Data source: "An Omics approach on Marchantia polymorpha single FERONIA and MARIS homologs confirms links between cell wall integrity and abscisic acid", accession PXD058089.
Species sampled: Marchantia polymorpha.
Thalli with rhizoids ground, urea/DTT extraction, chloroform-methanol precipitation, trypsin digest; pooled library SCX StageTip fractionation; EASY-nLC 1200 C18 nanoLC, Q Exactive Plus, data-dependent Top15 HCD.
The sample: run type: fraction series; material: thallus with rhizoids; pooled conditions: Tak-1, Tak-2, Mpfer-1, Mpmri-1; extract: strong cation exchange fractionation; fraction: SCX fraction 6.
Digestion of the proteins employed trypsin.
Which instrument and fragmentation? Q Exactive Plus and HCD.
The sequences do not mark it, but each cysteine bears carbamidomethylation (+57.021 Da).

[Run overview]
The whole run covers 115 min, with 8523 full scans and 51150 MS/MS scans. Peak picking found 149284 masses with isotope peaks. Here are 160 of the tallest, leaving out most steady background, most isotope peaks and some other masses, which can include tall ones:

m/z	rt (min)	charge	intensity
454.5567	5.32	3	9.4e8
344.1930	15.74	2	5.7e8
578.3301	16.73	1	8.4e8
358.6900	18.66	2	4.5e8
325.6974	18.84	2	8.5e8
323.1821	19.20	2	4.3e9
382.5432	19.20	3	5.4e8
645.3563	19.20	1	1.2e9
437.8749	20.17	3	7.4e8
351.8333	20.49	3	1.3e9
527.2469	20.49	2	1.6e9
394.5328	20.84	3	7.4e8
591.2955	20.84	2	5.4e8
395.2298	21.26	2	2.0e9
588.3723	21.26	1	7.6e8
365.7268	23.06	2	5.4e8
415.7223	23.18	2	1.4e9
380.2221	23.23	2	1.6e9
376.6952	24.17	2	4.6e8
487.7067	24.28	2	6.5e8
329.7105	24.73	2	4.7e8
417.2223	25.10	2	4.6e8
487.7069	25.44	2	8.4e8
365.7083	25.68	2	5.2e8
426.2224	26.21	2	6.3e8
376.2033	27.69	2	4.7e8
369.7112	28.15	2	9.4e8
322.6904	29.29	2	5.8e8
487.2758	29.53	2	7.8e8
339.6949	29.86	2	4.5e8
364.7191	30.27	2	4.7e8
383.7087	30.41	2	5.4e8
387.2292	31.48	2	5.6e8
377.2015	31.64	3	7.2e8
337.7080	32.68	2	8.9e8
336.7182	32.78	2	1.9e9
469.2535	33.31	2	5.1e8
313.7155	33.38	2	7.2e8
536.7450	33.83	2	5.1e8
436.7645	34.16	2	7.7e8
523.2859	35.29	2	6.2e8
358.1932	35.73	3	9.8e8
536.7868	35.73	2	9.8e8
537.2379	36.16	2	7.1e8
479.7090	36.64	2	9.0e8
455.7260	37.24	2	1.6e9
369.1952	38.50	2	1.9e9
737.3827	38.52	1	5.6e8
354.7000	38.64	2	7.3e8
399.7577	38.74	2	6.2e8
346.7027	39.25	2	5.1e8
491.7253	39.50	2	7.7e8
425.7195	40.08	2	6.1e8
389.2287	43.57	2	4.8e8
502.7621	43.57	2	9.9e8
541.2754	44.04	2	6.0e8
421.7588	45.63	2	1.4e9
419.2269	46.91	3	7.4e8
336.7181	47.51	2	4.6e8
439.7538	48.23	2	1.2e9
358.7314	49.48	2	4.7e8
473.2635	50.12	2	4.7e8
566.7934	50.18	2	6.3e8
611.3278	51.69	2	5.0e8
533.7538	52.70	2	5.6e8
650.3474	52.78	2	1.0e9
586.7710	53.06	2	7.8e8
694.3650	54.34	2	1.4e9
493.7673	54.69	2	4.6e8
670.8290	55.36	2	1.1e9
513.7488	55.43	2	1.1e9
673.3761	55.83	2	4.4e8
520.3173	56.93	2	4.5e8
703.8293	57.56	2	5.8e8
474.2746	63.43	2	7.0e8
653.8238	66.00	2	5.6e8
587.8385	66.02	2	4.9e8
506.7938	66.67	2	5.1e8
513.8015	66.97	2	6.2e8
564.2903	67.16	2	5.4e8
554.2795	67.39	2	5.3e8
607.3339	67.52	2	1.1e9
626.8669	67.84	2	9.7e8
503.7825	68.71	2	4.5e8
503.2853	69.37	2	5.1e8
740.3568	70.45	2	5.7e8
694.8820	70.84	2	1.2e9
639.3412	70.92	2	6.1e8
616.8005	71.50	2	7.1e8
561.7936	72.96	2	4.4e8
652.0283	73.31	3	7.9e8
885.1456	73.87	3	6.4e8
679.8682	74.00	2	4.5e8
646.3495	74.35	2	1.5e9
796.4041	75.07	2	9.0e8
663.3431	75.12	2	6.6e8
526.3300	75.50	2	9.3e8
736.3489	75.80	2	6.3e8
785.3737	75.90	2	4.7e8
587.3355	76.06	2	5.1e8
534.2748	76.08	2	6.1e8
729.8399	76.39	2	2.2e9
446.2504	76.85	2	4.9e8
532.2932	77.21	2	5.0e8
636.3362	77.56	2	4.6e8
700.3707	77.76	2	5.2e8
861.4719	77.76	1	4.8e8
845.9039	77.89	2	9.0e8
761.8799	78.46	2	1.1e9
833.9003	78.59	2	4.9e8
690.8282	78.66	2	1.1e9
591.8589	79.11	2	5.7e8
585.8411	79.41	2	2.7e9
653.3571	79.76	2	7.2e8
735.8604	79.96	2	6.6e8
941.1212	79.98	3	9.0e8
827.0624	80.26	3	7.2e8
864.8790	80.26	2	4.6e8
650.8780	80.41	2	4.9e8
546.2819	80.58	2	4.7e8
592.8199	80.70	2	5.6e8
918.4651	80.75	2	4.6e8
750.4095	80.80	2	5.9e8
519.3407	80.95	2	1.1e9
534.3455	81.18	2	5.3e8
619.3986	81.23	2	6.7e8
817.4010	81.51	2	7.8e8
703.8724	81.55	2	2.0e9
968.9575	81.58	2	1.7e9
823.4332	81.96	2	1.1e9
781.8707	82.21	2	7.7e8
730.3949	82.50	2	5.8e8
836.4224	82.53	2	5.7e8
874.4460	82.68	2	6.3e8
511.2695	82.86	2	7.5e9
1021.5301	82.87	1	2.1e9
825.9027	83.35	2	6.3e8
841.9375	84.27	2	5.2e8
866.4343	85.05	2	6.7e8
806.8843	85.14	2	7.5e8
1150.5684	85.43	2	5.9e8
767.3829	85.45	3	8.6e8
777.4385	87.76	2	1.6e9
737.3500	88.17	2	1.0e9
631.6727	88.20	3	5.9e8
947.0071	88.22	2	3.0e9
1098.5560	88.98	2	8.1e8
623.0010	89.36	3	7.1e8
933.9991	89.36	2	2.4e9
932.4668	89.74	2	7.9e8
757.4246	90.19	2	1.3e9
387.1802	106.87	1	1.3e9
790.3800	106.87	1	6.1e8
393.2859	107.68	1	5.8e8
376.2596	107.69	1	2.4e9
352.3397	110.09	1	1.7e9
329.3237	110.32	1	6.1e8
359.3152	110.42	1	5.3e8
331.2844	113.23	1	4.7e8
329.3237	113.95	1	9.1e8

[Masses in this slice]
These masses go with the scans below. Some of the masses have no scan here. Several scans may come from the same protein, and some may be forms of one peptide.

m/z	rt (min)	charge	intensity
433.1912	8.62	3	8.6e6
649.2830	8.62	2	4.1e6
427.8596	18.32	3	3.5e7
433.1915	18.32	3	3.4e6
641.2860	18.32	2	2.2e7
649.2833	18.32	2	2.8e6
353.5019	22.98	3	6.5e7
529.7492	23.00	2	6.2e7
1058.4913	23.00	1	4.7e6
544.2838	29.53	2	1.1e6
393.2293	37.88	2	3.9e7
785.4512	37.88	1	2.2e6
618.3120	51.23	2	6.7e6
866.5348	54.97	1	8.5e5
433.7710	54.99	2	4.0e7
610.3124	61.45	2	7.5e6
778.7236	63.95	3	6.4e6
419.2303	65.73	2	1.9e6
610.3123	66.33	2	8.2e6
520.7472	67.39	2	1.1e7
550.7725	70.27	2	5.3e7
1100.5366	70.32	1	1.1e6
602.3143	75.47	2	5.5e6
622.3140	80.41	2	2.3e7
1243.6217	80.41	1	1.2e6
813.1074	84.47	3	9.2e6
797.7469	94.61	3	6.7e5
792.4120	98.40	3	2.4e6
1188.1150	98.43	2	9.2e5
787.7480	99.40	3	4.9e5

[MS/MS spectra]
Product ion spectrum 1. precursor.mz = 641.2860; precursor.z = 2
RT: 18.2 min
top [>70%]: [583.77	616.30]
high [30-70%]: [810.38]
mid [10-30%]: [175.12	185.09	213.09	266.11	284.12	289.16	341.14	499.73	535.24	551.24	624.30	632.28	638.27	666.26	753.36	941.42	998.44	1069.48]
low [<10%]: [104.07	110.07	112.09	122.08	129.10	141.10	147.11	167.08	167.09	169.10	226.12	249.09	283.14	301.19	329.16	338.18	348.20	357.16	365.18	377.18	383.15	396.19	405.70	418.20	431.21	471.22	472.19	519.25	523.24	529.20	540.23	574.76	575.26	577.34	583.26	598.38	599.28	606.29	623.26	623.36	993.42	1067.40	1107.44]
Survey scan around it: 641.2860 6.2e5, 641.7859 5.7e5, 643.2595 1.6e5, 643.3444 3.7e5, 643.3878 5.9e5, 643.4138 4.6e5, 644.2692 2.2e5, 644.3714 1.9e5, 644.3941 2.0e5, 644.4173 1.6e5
Identified fragments:
ion	m/z
y1	175.12
y2	289.16
y3	418.20
y4	519.25
y5	616.30
y6	753.36
y6++	377.18
y7	810.38
y7++	405.70
y8	941.42
y8++	471.22
y9	998.44
y9++	499.73
y10	1069.48
y10++	535.24
y11++	583.77
b2	213.09
b3	284.12
b4	341.14
b5	472.19
b6	529.20
b7	666.26
b11	1107.44
y5-NH3	599.28
y11-H2O++	574.76
y11-NH3++	575.26
b3-H2O	266.11
a2	185.09
a7	638.27
precursor-H2O++	632.28
internal-PA-CO	141.10
internal-PA	169.10
internal-PAG	226.12
internal-PAGM	357.16
internal-GMGH	383.15
internal-PAGMGH	551.24
immonium H	110.07
immonium R-NH3	112.09
Hits:
  DPAGMGHPTENR | secure
From: sulfate adenylyltransferase (AXG93_2767s1070, A0A176VUX1)

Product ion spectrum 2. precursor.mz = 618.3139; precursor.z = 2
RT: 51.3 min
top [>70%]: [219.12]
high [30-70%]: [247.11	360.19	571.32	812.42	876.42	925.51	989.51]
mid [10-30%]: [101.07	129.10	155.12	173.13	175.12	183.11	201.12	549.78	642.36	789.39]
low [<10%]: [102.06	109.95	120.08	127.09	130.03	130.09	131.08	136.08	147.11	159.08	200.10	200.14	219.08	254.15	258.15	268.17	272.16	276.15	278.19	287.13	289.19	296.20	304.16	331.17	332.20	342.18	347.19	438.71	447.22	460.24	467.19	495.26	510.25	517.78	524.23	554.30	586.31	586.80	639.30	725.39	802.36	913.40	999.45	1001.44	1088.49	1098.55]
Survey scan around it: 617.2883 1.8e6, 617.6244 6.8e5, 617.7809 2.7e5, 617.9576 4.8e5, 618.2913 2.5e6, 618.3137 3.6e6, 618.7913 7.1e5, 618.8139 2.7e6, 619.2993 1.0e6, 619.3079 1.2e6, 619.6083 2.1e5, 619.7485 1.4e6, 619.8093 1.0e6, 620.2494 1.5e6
Identified fragments:
ion	m/z
y1	175.12
y2	304.16
y5	571.32
y6	642.36
y7	789.39
y8	876.42
y8++	438.71
y9	989.51
y9++	495.26
b2	247.11
b3	360.19
y2-NH3	287.13
y7-CH4SO	725.39
y8-CH4SO	812.42
y9-CH4SO	925.51
b2-CH4SO	183.11
b3-CH4SO	296.20
b3-H2O	342.18
a2	219.12
a3	332.20
precursor-CH4SO++	586.31
internal-LS-CO	173.13
internal-LS	201.12
internal-M(ox)A	219.08
internal-PGL	268.17
immonium E	102.06
Hits:
  M(ox)VLSM(ox)APGLER | probable
From: sulfate adenylyltransferase (AXG93_2767s1070, A0A176VUX1)

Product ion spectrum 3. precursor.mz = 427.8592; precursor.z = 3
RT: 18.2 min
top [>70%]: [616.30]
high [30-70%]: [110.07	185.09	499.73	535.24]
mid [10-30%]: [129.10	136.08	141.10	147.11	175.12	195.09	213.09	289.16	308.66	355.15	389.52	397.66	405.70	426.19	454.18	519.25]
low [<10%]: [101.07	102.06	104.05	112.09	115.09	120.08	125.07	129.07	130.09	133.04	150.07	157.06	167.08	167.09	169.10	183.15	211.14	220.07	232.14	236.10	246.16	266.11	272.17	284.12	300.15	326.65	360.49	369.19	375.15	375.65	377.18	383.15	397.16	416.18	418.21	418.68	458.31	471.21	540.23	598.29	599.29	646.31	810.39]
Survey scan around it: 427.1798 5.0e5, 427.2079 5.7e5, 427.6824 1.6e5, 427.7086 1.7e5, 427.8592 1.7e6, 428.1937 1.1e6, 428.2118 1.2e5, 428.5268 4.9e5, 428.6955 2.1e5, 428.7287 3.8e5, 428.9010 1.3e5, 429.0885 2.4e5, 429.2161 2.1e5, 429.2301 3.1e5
The same neutral mass as scan 1, at another charge and at about the same time. The peaks in common include scan 1's y3, y4, y5, y6++, y7, y8++, y9++ and y10++.
Identified fragments:
ion	m/z
y1	175.12
y2	289.16
y3	418.21
y4	519.25
y5	616.30
y5++	308.66
y6++	377.18
y7	810.39
y8++	471.21
y9++	499.73
y10++	535.24
y11+++	389.52
b2	213.09
b3	284.12
y5-H2O	598.29
b3-H2O	266.11
a2	185.09
internal-AG-CO	101.07
internal-AG	129.07
internal-PA-CO	141.10
internal-GH-CO	167.09
internal-PA	169.10
internal-GH	195.09
internal-GMGH	383.15
immonium E	102.06
immonium M	104.05
immonium H	110.07
immonium R-NH3	112.09
Hits:
  DPAGMGHPTENR | secure
From: sulfate adenylyltransferase (AXG93_2767s1070, A0A176VUX1)

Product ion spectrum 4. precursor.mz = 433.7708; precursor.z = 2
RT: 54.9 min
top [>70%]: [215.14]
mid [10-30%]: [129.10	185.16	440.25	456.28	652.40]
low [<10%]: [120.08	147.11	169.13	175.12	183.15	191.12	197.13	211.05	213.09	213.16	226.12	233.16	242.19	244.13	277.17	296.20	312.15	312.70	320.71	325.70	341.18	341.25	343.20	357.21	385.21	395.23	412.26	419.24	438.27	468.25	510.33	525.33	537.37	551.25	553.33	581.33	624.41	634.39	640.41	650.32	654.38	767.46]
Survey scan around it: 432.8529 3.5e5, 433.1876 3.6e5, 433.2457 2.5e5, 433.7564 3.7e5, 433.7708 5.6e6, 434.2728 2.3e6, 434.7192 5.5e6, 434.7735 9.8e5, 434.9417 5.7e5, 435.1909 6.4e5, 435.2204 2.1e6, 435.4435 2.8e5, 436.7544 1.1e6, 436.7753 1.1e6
Identified fragments:
ion	m/z
y2	215.14
y6	654.38
y7	767.46
b2	213.16
b3	341.25
b4	456.28
b5	553.33
b5++	277.17
b6	652.40
y2-H2O	197.13
y3-H2O	296.20
b4-H2O	438.27
b6-H2O	634.39
a2	185.16
a5	525.33
a6	624.41
internal-DP	213.09
internal-LK	242.19
internal-KD	244.13
internal-DPV	312.15
internal-KDP	341.18
internal-LKD	357.21
internal-KDPV	440.25
Hits:
  VLKDPVPV | secure
From: sulfate adenylyltransferase (AXG93_2767s1070, A0A176VUX1)

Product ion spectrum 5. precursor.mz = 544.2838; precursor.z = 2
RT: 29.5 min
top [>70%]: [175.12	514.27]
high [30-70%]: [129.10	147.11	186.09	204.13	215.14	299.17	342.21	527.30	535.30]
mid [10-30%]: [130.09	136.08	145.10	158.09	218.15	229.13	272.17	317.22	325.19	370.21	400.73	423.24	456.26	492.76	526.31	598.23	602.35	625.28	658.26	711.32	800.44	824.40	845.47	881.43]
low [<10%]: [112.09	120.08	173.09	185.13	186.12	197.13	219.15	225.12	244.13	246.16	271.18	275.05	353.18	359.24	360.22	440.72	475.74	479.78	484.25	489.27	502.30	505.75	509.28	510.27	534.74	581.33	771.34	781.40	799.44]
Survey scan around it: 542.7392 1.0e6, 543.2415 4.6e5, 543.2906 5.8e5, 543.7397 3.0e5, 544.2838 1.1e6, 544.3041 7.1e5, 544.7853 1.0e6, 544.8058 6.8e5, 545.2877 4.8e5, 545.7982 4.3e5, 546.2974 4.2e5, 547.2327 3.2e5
Identified fragments: no ion series assigned
Hits: no confident match

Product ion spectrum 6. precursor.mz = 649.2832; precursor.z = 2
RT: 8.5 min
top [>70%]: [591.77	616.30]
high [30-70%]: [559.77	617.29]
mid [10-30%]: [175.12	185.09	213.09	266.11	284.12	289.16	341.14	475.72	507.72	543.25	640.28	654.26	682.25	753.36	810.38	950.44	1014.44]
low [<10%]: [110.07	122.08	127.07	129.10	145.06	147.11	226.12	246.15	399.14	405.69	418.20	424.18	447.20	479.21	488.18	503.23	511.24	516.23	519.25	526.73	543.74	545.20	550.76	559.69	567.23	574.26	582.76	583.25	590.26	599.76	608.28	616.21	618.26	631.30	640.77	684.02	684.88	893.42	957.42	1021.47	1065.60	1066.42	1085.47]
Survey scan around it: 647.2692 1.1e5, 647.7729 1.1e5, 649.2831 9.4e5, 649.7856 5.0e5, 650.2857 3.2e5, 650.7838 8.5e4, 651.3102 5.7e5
Relative to scan 1, the neutral mass is about 15.99 Da heavier. Shared peaks include scan 1's y1, y2, y3, y4, y5, y6, y7 and y7++. Shifted by that mass, divided by the ion's charge: that scan's b5 to 488.18, b6 to 545.20, b7 to 682.25, y8 to 957.42, y8++ to 479.21.
Identified fragments:
ion	m/z
y1	175.12
y2	289.16
y3	418.20
y4	519.25
y5	616.30
y6	753.36
y7	810.38
y7++	405.69
y8	957.42
y8++	479.21
y9	1014.44
y9++	507.72
y10	1085.47
y10++	543.25
y11++	591.77
b2	213.09
b3	284.12
b4	341.14
b5	488.18
b6	545.20
b7	682.25
y8-CH4SO	893.42
y9-CH4SO	950.44
y9-CH4SO++	475.72
y10-CH4SO++	511.24
y11-CH4SO++	559.77
y11-H2O++	582.76
y11-NH3++	583.25
b3-H2O	266.11
b5-CH4SO	424.18
b7-CH4SO	618.26
a2	185.09
a7	654.26
precursor-CH4SO++	617.29
precursor-H2O++	640.28
precursor-NH3++	640.77
internal-PAG	226.12
internal-GM(ox)GH	399.14
internal-PAGM(ox)GH	567.23
immonium H	110.07
Hits:
  DPAGM(ox)GHPTENR | secure
From: sulfate adenylyltransferase (AXG93_2767s1070, A0A176VUX1)

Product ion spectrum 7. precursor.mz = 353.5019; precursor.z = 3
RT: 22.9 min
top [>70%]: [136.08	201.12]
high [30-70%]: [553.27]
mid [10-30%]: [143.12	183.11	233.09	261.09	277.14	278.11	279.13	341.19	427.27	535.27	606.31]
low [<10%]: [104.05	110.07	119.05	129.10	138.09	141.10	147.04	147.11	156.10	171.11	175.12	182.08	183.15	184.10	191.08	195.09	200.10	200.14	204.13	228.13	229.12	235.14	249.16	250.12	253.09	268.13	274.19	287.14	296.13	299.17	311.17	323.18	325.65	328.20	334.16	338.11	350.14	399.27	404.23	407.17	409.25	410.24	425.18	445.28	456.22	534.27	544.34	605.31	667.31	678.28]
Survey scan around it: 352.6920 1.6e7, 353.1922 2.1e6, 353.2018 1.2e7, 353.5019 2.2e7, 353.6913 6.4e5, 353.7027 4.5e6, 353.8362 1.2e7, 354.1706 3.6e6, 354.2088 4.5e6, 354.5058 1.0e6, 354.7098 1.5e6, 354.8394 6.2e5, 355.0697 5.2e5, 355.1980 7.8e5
Identified fragments:
ion	m/z
y1	147.11
y2	204.13
y3	341.19
y4	456.22
y5	553.27
y5++	277.14
y6	667.31
y6++	334.16
b2	229.12
y1-H2O	129.10
y3-H2O	323.18
y5-H2O++	268.13
y6-NH3++	325.65
a2	201.12
internal-HG	195.09
internal-YN-CO	250.12
internal-DH	253.09
internal-YN	278.11
internal-PDH	350.14
immonium H	110.07
immonium Y	136.08
Hits:
  DLYNPDHGK | secure
From: sulfate adenylyltransferase (AXG93_2767s1070, A0A176VUX1)

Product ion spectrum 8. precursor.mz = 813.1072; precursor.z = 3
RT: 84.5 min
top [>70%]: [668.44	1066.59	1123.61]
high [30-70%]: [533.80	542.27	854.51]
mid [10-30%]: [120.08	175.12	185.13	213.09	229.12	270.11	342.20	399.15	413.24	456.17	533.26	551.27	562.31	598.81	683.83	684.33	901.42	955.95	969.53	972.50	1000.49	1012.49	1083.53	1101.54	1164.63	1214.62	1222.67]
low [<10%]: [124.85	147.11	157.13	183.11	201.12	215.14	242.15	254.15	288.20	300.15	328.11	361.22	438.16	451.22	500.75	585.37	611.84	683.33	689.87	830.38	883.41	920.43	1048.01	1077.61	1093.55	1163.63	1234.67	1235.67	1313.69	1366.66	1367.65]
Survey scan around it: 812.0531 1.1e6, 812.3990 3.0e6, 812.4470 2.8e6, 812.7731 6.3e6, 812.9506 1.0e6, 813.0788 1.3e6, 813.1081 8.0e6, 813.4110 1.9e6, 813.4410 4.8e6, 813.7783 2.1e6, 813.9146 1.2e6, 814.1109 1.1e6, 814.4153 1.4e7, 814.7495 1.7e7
Identified fragments:
ion	m/z
y1	175.12
y2	288.20
y6	668.44
y8	854.51
y9	969.53
y10	1066.59
y10++	533.80
y11	1123.61
y11++	562.31
y12	1222.67
y12++	611.84
b9	901.42
b9++	451.22
b10	1000.49
b10++	500.75
b11	1101.54
b11++	551.27
b12	1214.62
b13	1313.69
b9-H2O	883.41
b11-H2O	1083.53
b11-H2O++	542.27
b12-H2O++	598.81
internal-AI-CO	157.13
internal-SI-H2O	183.11
internal-AI	185.13
internal-SI	201.12
internal-PD	213.09
internal-TL	215.14
internal-VGP	254.15
internal-GPD	270.11
internal-EAV	300.15
internal-PDGE	399.15
Hits:
  ESIGKDAEAVTLVGPDGEPVAILR selected as M+1 | secure
From: sulfate adenylyltransferase (AXG93_2767s1070, A0A176VUX1)

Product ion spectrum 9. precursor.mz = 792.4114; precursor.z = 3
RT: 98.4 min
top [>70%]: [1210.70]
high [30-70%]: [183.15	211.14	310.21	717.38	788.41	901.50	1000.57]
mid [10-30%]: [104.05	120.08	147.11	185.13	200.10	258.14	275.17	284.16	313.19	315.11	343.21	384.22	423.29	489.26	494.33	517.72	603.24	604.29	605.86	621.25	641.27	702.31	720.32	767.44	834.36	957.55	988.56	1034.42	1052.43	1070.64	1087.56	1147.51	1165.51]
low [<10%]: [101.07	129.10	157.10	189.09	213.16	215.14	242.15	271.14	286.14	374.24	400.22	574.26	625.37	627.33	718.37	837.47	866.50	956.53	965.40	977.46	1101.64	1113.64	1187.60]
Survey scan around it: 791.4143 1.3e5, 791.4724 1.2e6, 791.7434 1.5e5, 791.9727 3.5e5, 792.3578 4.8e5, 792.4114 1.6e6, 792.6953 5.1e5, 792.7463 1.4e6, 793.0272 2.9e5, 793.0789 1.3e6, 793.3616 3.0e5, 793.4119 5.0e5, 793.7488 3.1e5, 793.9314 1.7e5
Identified fragments:
ion	m/z
y1	147.11
y2	275.17
y3	374.24
y4	489.26
y5	604.29
y6	717.38
y7	788.41
y8	901.50
y9	1000.57
y10	1113.64
y11	1210.70
y11++	605.86
b6	621.25
b7	720.32
b8	834.36
b9	965.40
b10	1052.43
b11	1165.51
y1-H2O	129.10
y2-NH3	258.14
b6-H2O	603.24
b7-H2O	702.31
b10-H2O	1034.42
b11-H2O	1147.51
internal-IP-CO	183.15
internal-LA	185.13
internal-IP	211.14
internal-LV	213.16
internal-TL	215.14
internal-PIV	310.21
internal-IPIV	423.29
internal-PIVLA	494.33
immonium Q	101.07
immonium M	104.05
Hits:
  SM(ox)DGTLVNMSIPIVLAIDDVQK | secure
From: sulfate adenylyltransferase (AXG93_2767s1070, A0A176VUX1)

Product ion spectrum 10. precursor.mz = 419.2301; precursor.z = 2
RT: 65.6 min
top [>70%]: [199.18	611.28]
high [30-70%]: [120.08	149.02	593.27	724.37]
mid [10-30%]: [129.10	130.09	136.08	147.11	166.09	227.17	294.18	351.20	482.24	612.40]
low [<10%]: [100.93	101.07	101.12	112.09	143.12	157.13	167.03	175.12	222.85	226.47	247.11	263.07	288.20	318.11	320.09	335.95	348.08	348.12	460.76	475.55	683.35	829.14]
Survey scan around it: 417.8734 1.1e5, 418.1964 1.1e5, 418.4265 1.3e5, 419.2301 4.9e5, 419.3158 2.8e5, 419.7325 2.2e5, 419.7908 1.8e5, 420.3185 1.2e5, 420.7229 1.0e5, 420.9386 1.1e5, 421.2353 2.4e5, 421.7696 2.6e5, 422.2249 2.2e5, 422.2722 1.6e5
Identified fragments:
ion	m/z
y1	147.11
y2	294.18
y3	351.20
y4	482.24
y5	611.28
y6	724.37
b2	227.17
y1-H2O	129.10
y1-NH3	130.09
y5-H2O	593.27
a2	199.18
internal-EMG	318.11
immonium F	120.08
Hits:
  LLEMGFK | secure
From: sulfate adenylyltransferase (AXG93_2767s1070, A0A176VUX1)

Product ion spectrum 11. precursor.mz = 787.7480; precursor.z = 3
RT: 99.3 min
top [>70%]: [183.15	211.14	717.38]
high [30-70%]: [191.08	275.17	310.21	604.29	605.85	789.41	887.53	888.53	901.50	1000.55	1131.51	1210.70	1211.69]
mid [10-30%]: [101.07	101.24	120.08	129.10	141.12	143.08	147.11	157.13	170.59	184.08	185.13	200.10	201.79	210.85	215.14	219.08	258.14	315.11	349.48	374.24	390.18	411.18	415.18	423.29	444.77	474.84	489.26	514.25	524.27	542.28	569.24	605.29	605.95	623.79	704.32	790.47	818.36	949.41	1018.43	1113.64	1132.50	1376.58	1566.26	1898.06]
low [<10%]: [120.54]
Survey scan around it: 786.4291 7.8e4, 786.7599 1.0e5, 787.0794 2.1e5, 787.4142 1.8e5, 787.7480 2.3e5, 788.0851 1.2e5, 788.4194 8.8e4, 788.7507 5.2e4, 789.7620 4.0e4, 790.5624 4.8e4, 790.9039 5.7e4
Identified fragments:
ion	m/z
y1	147.11
y2	275.17
y3	374.24
y4	489.26
y5	604.29
y6	717.38
y8	901.50
y9	1000.55
y10	1113.64
y11	1210.70
y11++	605.85
b2	219.08
b7	704.32
b8	818.36
b9	949.41
y1-H2O	129.10
y2-NH3	258.14
b10-H2O	1018.43
b11-H2O	1131.51
b11-NH3	1132.50
a2	191.08
internal-LA-CO	157.13
internal-IP-CO	183.15
internal-LA	185.13
internal-IP	211.14
internal-TL	215.14
internal-PIV	310.21
internal-IPIV	423.29
immonium Q	101.07
y11 13C	1211.69
Hits:
  SMDGTLVNMSIPIVLAIDDVQK selected as M+2 | secure
From: sulfate adenylyltransferase (AXG93_2767s1070, A0A176VUX1)

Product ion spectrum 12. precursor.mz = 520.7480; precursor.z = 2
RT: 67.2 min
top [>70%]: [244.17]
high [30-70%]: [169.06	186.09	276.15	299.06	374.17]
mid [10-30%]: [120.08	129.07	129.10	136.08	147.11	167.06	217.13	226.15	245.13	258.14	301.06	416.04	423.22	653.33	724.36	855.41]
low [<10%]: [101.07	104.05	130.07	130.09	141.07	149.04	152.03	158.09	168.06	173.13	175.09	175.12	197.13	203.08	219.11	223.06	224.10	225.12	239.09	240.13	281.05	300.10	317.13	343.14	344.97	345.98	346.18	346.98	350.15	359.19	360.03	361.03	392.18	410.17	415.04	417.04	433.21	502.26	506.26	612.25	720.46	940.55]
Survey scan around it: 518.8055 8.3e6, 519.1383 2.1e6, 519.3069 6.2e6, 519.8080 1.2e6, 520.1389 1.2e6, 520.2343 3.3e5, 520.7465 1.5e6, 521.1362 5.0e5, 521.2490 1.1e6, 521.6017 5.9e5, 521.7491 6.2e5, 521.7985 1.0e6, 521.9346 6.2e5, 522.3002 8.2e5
Identified fragments:
ion	m/z
y1	147.11
y2	244.17
y3	359.19
y4	506.26
y5	653.33
y6	724.36
y7	855.41
b2	186.09
b3	317.13
y1-H2O	129.10
y1-NH3	130.09
y2-H2O	226.15
b2-NH3	169.06
b3-NH3	300.10
a2	158.09
internal-MAF	350.15
internal-FFD	410.17
immonium Q	101.07
immonium M	104.05
immonium F	120.08
Hits:
  GQMAFFDPK | secure
From: sulfate adenylyltransferase (AXG93_2767s1070, A0A176VUX1)

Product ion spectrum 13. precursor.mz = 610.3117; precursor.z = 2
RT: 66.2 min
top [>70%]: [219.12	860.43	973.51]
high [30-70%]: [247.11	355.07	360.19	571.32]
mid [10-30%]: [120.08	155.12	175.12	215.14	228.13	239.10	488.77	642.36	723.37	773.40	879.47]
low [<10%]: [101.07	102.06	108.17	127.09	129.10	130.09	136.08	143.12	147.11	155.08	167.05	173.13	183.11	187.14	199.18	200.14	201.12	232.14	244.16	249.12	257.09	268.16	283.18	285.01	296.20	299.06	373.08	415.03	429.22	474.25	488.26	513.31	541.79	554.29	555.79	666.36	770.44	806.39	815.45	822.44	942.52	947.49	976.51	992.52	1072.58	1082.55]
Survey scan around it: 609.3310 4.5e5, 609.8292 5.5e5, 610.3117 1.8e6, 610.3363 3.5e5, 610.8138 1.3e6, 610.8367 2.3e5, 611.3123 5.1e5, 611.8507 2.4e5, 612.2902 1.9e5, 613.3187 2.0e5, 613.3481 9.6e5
Against scan 2, this peptide measures about 16.00 Da lighter. The peaks in common include that scan's b2, b3, y1, y5 and y6. Moved by the same mass: that scan's y7 to 773.40, y8 to 860.43, y9 to 973.51.
Identified fragments:
ion	m/z
y1	175.12
y5	571.32
y6	642.36
y7	773.40
y8	860.43
y9	973.51
y10	1072.58
b2	247.11
b3	360.19
y5-NH3	554.29
b2-CH4SO	183.11
b3-CH4SO	296.20
b4-H2O	429.22
a2	219.12
internal-PG-CO	127.09
internal-PG	155.08
internal-LS-CO	173.13
internal-LS	201.12
internal-PGL	268.16
immonium E	102.06
Hits:
  M(ox)VLSMAPGLER | secure
From: sulfate adenylyltransferase (AXG93_2767s1070, A0A176VUX1)

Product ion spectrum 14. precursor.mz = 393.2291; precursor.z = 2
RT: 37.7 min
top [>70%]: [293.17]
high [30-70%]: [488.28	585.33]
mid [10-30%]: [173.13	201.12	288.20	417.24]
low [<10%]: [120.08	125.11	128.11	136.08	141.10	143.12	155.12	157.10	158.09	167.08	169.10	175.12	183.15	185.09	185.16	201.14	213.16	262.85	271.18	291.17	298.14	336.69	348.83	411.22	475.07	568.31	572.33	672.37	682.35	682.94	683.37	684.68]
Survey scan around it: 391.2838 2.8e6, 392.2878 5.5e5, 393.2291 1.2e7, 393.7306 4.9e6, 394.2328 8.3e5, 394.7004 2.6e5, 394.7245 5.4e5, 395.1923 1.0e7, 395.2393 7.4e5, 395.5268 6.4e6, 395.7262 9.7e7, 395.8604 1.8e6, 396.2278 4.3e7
Identified fragments:
ion	m/z
y1	175.12
y2	288.20
y3	417.24
y4	488.28
y5	585.33
y5++	293.17
y6	672.37
y6++	336.69
b2	201.12
y1-NH3	158.09
y2-NH3	271.18
y5-NH3	568.31
a2	173.13
internal-PA-CO	141.10
internal-SP-CO	157.10
internal-SP-H2O	167.08
internal-PA	169.10
internal-SP	185.09
internal-PAE	298.14
internal-PAEL	411.22
Hits:
  LSPAELR | secure
From: sulfate adenylyltransferase (AXG93_2767s1070, A0A176VUX1)

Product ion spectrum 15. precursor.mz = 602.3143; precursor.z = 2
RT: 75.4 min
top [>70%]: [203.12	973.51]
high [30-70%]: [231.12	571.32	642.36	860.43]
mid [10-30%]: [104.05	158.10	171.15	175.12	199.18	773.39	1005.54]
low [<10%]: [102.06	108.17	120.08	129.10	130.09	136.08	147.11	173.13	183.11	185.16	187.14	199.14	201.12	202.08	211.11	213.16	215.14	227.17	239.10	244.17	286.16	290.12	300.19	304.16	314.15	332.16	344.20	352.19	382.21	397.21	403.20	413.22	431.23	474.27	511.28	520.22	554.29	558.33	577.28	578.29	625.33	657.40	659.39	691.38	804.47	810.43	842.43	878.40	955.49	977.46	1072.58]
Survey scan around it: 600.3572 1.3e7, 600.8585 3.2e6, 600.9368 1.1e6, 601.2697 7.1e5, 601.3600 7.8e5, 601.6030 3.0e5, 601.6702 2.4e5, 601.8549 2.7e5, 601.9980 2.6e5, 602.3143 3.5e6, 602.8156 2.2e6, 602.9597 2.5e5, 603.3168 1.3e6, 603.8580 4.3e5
Relative to scan 13, this peptide measures about 15.99 Da lighter. Recurring here: that scan's y1, y5, y6, y7, y8, y9 and y10. Moved by the same mass: scan 13's b2 to 231.12, b3 to 344.20.
Identified fragments:
ion	m/z
y1	175.12
y2	304.16
y4	474.27
y5	571.32
y5++	286.16
y6	642.36
y7	773.39
y8	860.43
y9	973.51
y10	1072.58
b2	231.12
b3	344.20
b4	431.23
y5-NH3	554.29
y6-NH3	625.33
y9-H2O	955.49
b4-H2O	413.22
a2	203.12
internal-LS-CO	173.13
internal-LS-H2O	183.11
internal-VL-CO	185.16
internal-LS	201.12
internal-VL	213.16
internal-SMA	290.12
internal-VLS	300.19
internal-LSM-H2O	314.15
internal-LSM	332.16
internal-PGLE	397.21
internal-LSMA	403.20
immonium E	102.06
immonium M	104.05
Hits:
  MVLSMAPGLER | secure
From: sulfate adenylyltransferase (AXG93_2767s1070, A0A176VUX1)

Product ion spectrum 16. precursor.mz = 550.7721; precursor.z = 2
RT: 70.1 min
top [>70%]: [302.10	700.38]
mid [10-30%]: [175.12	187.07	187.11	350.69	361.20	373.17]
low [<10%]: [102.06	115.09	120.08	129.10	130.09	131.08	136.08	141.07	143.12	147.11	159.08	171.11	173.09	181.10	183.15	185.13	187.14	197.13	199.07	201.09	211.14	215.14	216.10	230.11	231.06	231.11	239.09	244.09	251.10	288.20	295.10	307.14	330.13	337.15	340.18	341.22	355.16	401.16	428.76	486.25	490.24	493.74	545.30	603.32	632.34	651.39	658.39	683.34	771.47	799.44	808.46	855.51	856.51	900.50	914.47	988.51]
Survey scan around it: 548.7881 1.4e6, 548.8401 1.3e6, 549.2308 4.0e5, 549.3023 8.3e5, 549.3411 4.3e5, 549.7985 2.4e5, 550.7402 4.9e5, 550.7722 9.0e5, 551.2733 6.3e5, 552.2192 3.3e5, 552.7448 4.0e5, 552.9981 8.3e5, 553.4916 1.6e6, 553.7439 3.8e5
Identified fragments:
ion	m/z
y1	175.12
y2	361.20
y3	490.24
y4	603.32
y5	700.38
y5++	350.69
y6	799.44
y7	914.47
b2	187.07
b3	302.10
b4	401.16
a2	159.08
a4	373.17
internal-PL-CO	183.15
internal-VP	197.13
internal-PL	211.14
internal-DD	231.06
internal-DDV	330.13
internal-PLE	340.18
immonium E	102.06
Hits:
  ADDVPLEWR | secure
From: sulfate adenylyltransferase (AXG93_2767s1070, A0A176VUX1)

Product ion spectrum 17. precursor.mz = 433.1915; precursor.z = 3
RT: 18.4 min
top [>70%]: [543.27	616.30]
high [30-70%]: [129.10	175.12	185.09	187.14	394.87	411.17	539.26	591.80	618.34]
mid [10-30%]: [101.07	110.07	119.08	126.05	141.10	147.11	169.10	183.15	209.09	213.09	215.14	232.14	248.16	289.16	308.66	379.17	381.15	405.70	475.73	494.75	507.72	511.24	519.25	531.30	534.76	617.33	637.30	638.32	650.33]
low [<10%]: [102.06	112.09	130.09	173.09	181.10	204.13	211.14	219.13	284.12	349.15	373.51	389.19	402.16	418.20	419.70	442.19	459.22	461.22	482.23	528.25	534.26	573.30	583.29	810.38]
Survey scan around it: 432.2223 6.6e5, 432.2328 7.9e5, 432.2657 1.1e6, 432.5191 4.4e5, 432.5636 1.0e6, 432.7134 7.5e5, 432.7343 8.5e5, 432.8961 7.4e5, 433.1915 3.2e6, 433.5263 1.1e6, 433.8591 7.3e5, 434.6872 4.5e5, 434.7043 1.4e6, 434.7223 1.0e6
Same neutral mass as scan 6, in a different charge state, but 10 min later. Recurring here: that scan's y1, y2, y3, y4, y5, y7, y7++ and y9++.
Identified fragments:
ion	m/z
y1	175.12
y2	289.16
y3	418.20
y4	519.25
y5	616.30
y5++	308.66
y7	810.38
y7++	405.70
y9++	507.72
b2	213.09
b3	284.12
y9-CH4SO++	475.73
b8-H2O++	381.15
a2	185.09
immonium E	102.06
immonium H	110.07
immonium R-NH3	112.09
Hits:
  DPAGM(ox)GHPTENR | secure
From: sulfate adenylyltransferase (AXG93_2767s1070, A0A176VUX1)

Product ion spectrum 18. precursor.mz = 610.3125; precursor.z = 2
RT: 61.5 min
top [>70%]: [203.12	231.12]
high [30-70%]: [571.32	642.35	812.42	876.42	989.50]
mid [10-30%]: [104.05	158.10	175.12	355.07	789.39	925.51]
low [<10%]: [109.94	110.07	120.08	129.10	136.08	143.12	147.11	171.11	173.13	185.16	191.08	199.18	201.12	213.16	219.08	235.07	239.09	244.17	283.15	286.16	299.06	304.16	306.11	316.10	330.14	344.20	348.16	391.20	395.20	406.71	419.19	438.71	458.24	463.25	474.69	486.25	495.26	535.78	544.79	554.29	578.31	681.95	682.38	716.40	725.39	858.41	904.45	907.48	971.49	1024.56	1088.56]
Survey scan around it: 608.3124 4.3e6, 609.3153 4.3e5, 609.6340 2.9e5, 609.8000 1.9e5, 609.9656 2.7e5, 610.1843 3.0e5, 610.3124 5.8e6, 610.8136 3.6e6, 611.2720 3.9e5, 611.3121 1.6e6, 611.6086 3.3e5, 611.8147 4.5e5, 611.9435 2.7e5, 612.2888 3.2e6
The same precursor as scan 13, but 5 min earlier. A modification may sit on another residue here, which would move the fragments between the two sites. Recurring here: scan 13's y1, y5 and y6.
Identified fragments:
ion	m/z
y1	175.12
y2	304.16
y5	571.32
y5++	286.16
y6	642.35
y7	789.39
y7++	395.20
y8	876.42
y8++	438.71
y9	989.50
y9++	495.26
y10++	544.79
b2	231.12
b3	344.20
y5-NH3	554.29
y7-CH4SO	725.39
y8-CH4SO	812.42
y8-H2O	858.41
y8-CH4SO++	406.71
y9-CH4SO	925.51
y9-H2O	971.49
y9-CH4SO++	463.25
y9-H2O++	486.25
y10-H2O++	535.78
a2	203.12
precursor-CH4SO++	578.31
internal-GL-CO	143.12
internal-GL	171.11
internal-LS-CO	173.13
internal-VL-CO	185.16
internal-M(ox)A-CO	191.08
internal-LS	201.12
internal-VL	213.16
internal-M(ox)A	219.08
internal-SM(ox)	235.07
internal-SM(ox)A	306.11
internal-LSM(ox)-H2O	330.14
internal-LSM(ox)	348.16
internal-LSM(ox)A	419.19
immonium M	104.05
Hits:
  MVLSM(ox)APGLER | secure
From: sulfate adenylyltransferase (AXG93_2767s1070, A0A176VUX1)

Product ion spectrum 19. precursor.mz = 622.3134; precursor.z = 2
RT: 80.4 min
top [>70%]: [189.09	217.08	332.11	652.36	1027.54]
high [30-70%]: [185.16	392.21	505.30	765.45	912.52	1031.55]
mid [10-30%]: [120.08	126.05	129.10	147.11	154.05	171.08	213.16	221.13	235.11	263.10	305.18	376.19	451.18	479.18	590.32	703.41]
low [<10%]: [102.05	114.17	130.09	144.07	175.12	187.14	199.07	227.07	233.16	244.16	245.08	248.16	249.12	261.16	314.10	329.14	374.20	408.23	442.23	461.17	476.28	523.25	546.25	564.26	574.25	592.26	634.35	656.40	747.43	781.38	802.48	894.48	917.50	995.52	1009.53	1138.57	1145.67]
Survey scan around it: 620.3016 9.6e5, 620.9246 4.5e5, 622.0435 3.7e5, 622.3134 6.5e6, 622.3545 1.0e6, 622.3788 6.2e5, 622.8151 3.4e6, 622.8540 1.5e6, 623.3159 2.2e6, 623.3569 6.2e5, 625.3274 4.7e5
Identified fragments:
ion	m/z
y1	147.11
y2	248.16
y3	305.18
y4	392.21
y5	505.30
y6	652.36
y7	765.45
y8	912.52
y9	1027.54
b2	217.08
b3	332.11
b4	479.18
b5	592.26
y1-H2O	129.10
y1-NH3	130.09
y4-H2O	374.20
y6-H2O	634.35
y7-H2O	747.43
y9-H2O	1009.53
y10-H2O	1138.57
b2-H2O	199.07
b3-H2O	314.10
b4-H2O	461.17
b5-H2O	574.25
a2	189.09
a4	451.18
a5	564.26
internal-ED-H2O	227.07
internal-FL-CO	233.16
internal-DF-CO	235.11
internal-ED	245.08
internal-FL	261.16
internal-DF	263.10
internal-DFL	376.19
internal-FLF	408.23
internal-DFLF	523.25
immonium E	102.05
immonium F	120.08
Hits:
  SEDFLFISGTK | secure
From: sulfate adenylyltransferase (AXG93_2767s1070, A0A176VUX1)

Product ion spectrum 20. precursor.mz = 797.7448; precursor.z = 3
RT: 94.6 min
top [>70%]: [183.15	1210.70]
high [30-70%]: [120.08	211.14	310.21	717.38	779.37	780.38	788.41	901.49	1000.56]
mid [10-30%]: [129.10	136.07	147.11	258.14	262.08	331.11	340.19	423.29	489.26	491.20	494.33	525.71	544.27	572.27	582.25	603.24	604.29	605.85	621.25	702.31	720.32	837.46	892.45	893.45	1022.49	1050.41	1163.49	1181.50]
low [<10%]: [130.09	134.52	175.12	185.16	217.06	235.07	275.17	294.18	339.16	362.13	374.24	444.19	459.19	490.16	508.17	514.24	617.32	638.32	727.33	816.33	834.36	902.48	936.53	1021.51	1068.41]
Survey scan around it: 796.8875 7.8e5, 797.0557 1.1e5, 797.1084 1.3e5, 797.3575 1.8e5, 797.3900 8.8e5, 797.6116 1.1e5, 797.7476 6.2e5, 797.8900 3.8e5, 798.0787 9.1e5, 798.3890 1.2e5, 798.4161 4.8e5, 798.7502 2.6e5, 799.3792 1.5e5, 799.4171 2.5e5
Against scan 9, this peptide measures about 16.00 Da heavier. Shared peaks include scan 9's y4, y5, y6, y7, y8, y9, y11 and y11++. Shifted by that mass: that scan's b11 to 1181.50.
Identified fragments:
ion	m/z
y1	147.11
y2	275.17
y3	374.24
y4	489.26
y5	604.29
y6	717.38
y7	788.41
y8	901.49
y9	1000.56
y11	1210.70
y11++	605.85
b2	235.07
b5	508.17
b6	621.25
b7	720.32
b8	834.36
b11	1181.50
y1-H2O	129.10
y1-NH3	130.09
y2-NH3	258.14
b2-H2O	217.06
b5-H2O	490.16
b6-H2O	603.24
b7-H2O	702.31
b10-H2O	1050.41
b11-H2O	1163.49
internal-IP-CO	183.15
internal-IP	211.14
internal-NM(ox)	262.08
internal-PIV	310.21
internal-IPIV	423.29
internal-PIVLA	494.33
Hits:
  SM(ox)DGTLVNM(ox)SIPIVLAIDDVQK | secure
From: sulfate adenylyltransferase (AXG93_2767s1070, A0A176VUX1)

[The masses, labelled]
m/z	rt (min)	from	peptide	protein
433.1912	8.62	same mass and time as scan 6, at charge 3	DPAGM(ox)GHPTENR	sulfate adenylyltransferase (A0A176VUX1)
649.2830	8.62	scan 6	DPAGM(ox)GHPTENR	sulfate adenylyltransferase (A0A176VUX1)
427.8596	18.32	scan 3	DPAGMGHPTENR	sulfate adenylyltransferase (A0A176VUX1)
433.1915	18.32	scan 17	DPAGM(ox)GHPTENR	sulfate adenylyltransferase (A0A176VUX1)
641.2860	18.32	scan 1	DPAGMGHPTENR	sulfate adenylyltransferase (A0A176VUX1)
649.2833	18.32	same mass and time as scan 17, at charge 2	DPAGM(ox)GHPTENR	sulfate adenylyltransferase (A0A176VUX1)
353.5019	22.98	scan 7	DLYNPDHGK	sulfate adenylyltransferase (A0A176VUX1)
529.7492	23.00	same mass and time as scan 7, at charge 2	DLYNPDHGK	sulfate adenylyltransferase (A0A176VUX1)
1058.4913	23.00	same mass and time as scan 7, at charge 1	DLYNPDHGK	sulfate adenylyltransferase (A0A176VUX1)
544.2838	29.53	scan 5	unassigned	-
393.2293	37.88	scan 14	LSPAELR	sulfate adenylyltransferase (A0A176VUX1)
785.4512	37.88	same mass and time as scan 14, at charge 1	LSPAELR	sulfate adenylyltransferase (A0A176VUX1)
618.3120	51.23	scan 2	M(ox)VLSM(ox)APGLER	sulfate adenylyltransferase (A0A176VUX1)
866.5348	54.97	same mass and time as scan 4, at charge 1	VLKDPVPV	sulfate adenylyltransferase (A0A176VUX1)
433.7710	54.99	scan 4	VLKDPVPV	sulfate adenylyltransferase (A0A176VUX1)
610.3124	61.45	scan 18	MVLSM(ox)APGLER	sulfate adenylyltransferase (A0A176VUX1)
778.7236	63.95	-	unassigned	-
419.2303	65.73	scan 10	LLEMGFK	sulfate adenylyltransferase (A0A176VUX1)
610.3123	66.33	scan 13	M(ox)VLSMAPGLER	sulfate adenylyltransferase (A0A176VUX1)
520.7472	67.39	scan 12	GQMAFFDPK	sulfate adenylyltransferase (A0A176VUX1)
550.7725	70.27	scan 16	ADDVPLEWR	sulfate adenylyltransferase (A0A176VUX1)
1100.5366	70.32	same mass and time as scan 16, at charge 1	ADDVPLEWR	sulfate adenylyltransferase (A0A176VUX1)
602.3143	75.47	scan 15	MVLSMAPGLER	sulfate adenylyltransferase (A0A176VUX1)
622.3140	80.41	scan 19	SEDFLFISGTK	sulfate adenylyltransferase (A0A176VUX1)
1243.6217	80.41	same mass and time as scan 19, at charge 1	SEDFLFISGTK	sulfate adenylyltransferase (A0A176VUX1)
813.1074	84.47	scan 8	ESIGKDAEAVTLVGPDGEPVAILR selected as M+1	sulfate adenylyltransferase (A0A176VUX1)
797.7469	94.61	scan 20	SM(ox)DGTLVNM(ox)SIPIVLAIDDVQK	sulfate adenylyltransferase (A0A176VUX1)
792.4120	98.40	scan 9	SM(ox)DGTLVNMSIPIVLAIDDVQK	sulfate adenylyltransferase (A0A176VUX1)
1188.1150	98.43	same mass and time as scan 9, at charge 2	SM(ox)DGTLVNMSIPIVLAIDDVQK	sulfate adenylyltransferase (A0A176VUX1)
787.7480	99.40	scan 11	SMDGTLVNMSIPIVLAIDDVQK selected as M+2	sulfate adenylyltransferase (A0A176VUX1)

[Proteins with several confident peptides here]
- Scans 1, 2, 3, 4, 6, 7, 8, 9, 10, 11, 12, 13, 14, 15, 16, 17, 18, 19 and 20: 11 peptides of sulfate adenylyltransferase (AXG93_2767s1070, A0A176VUX1). These scans cover residues 158-203, 263-269, 304-310, 325-333, 388-419, 435-443, 445-455 and 505-512 of its 512 residues.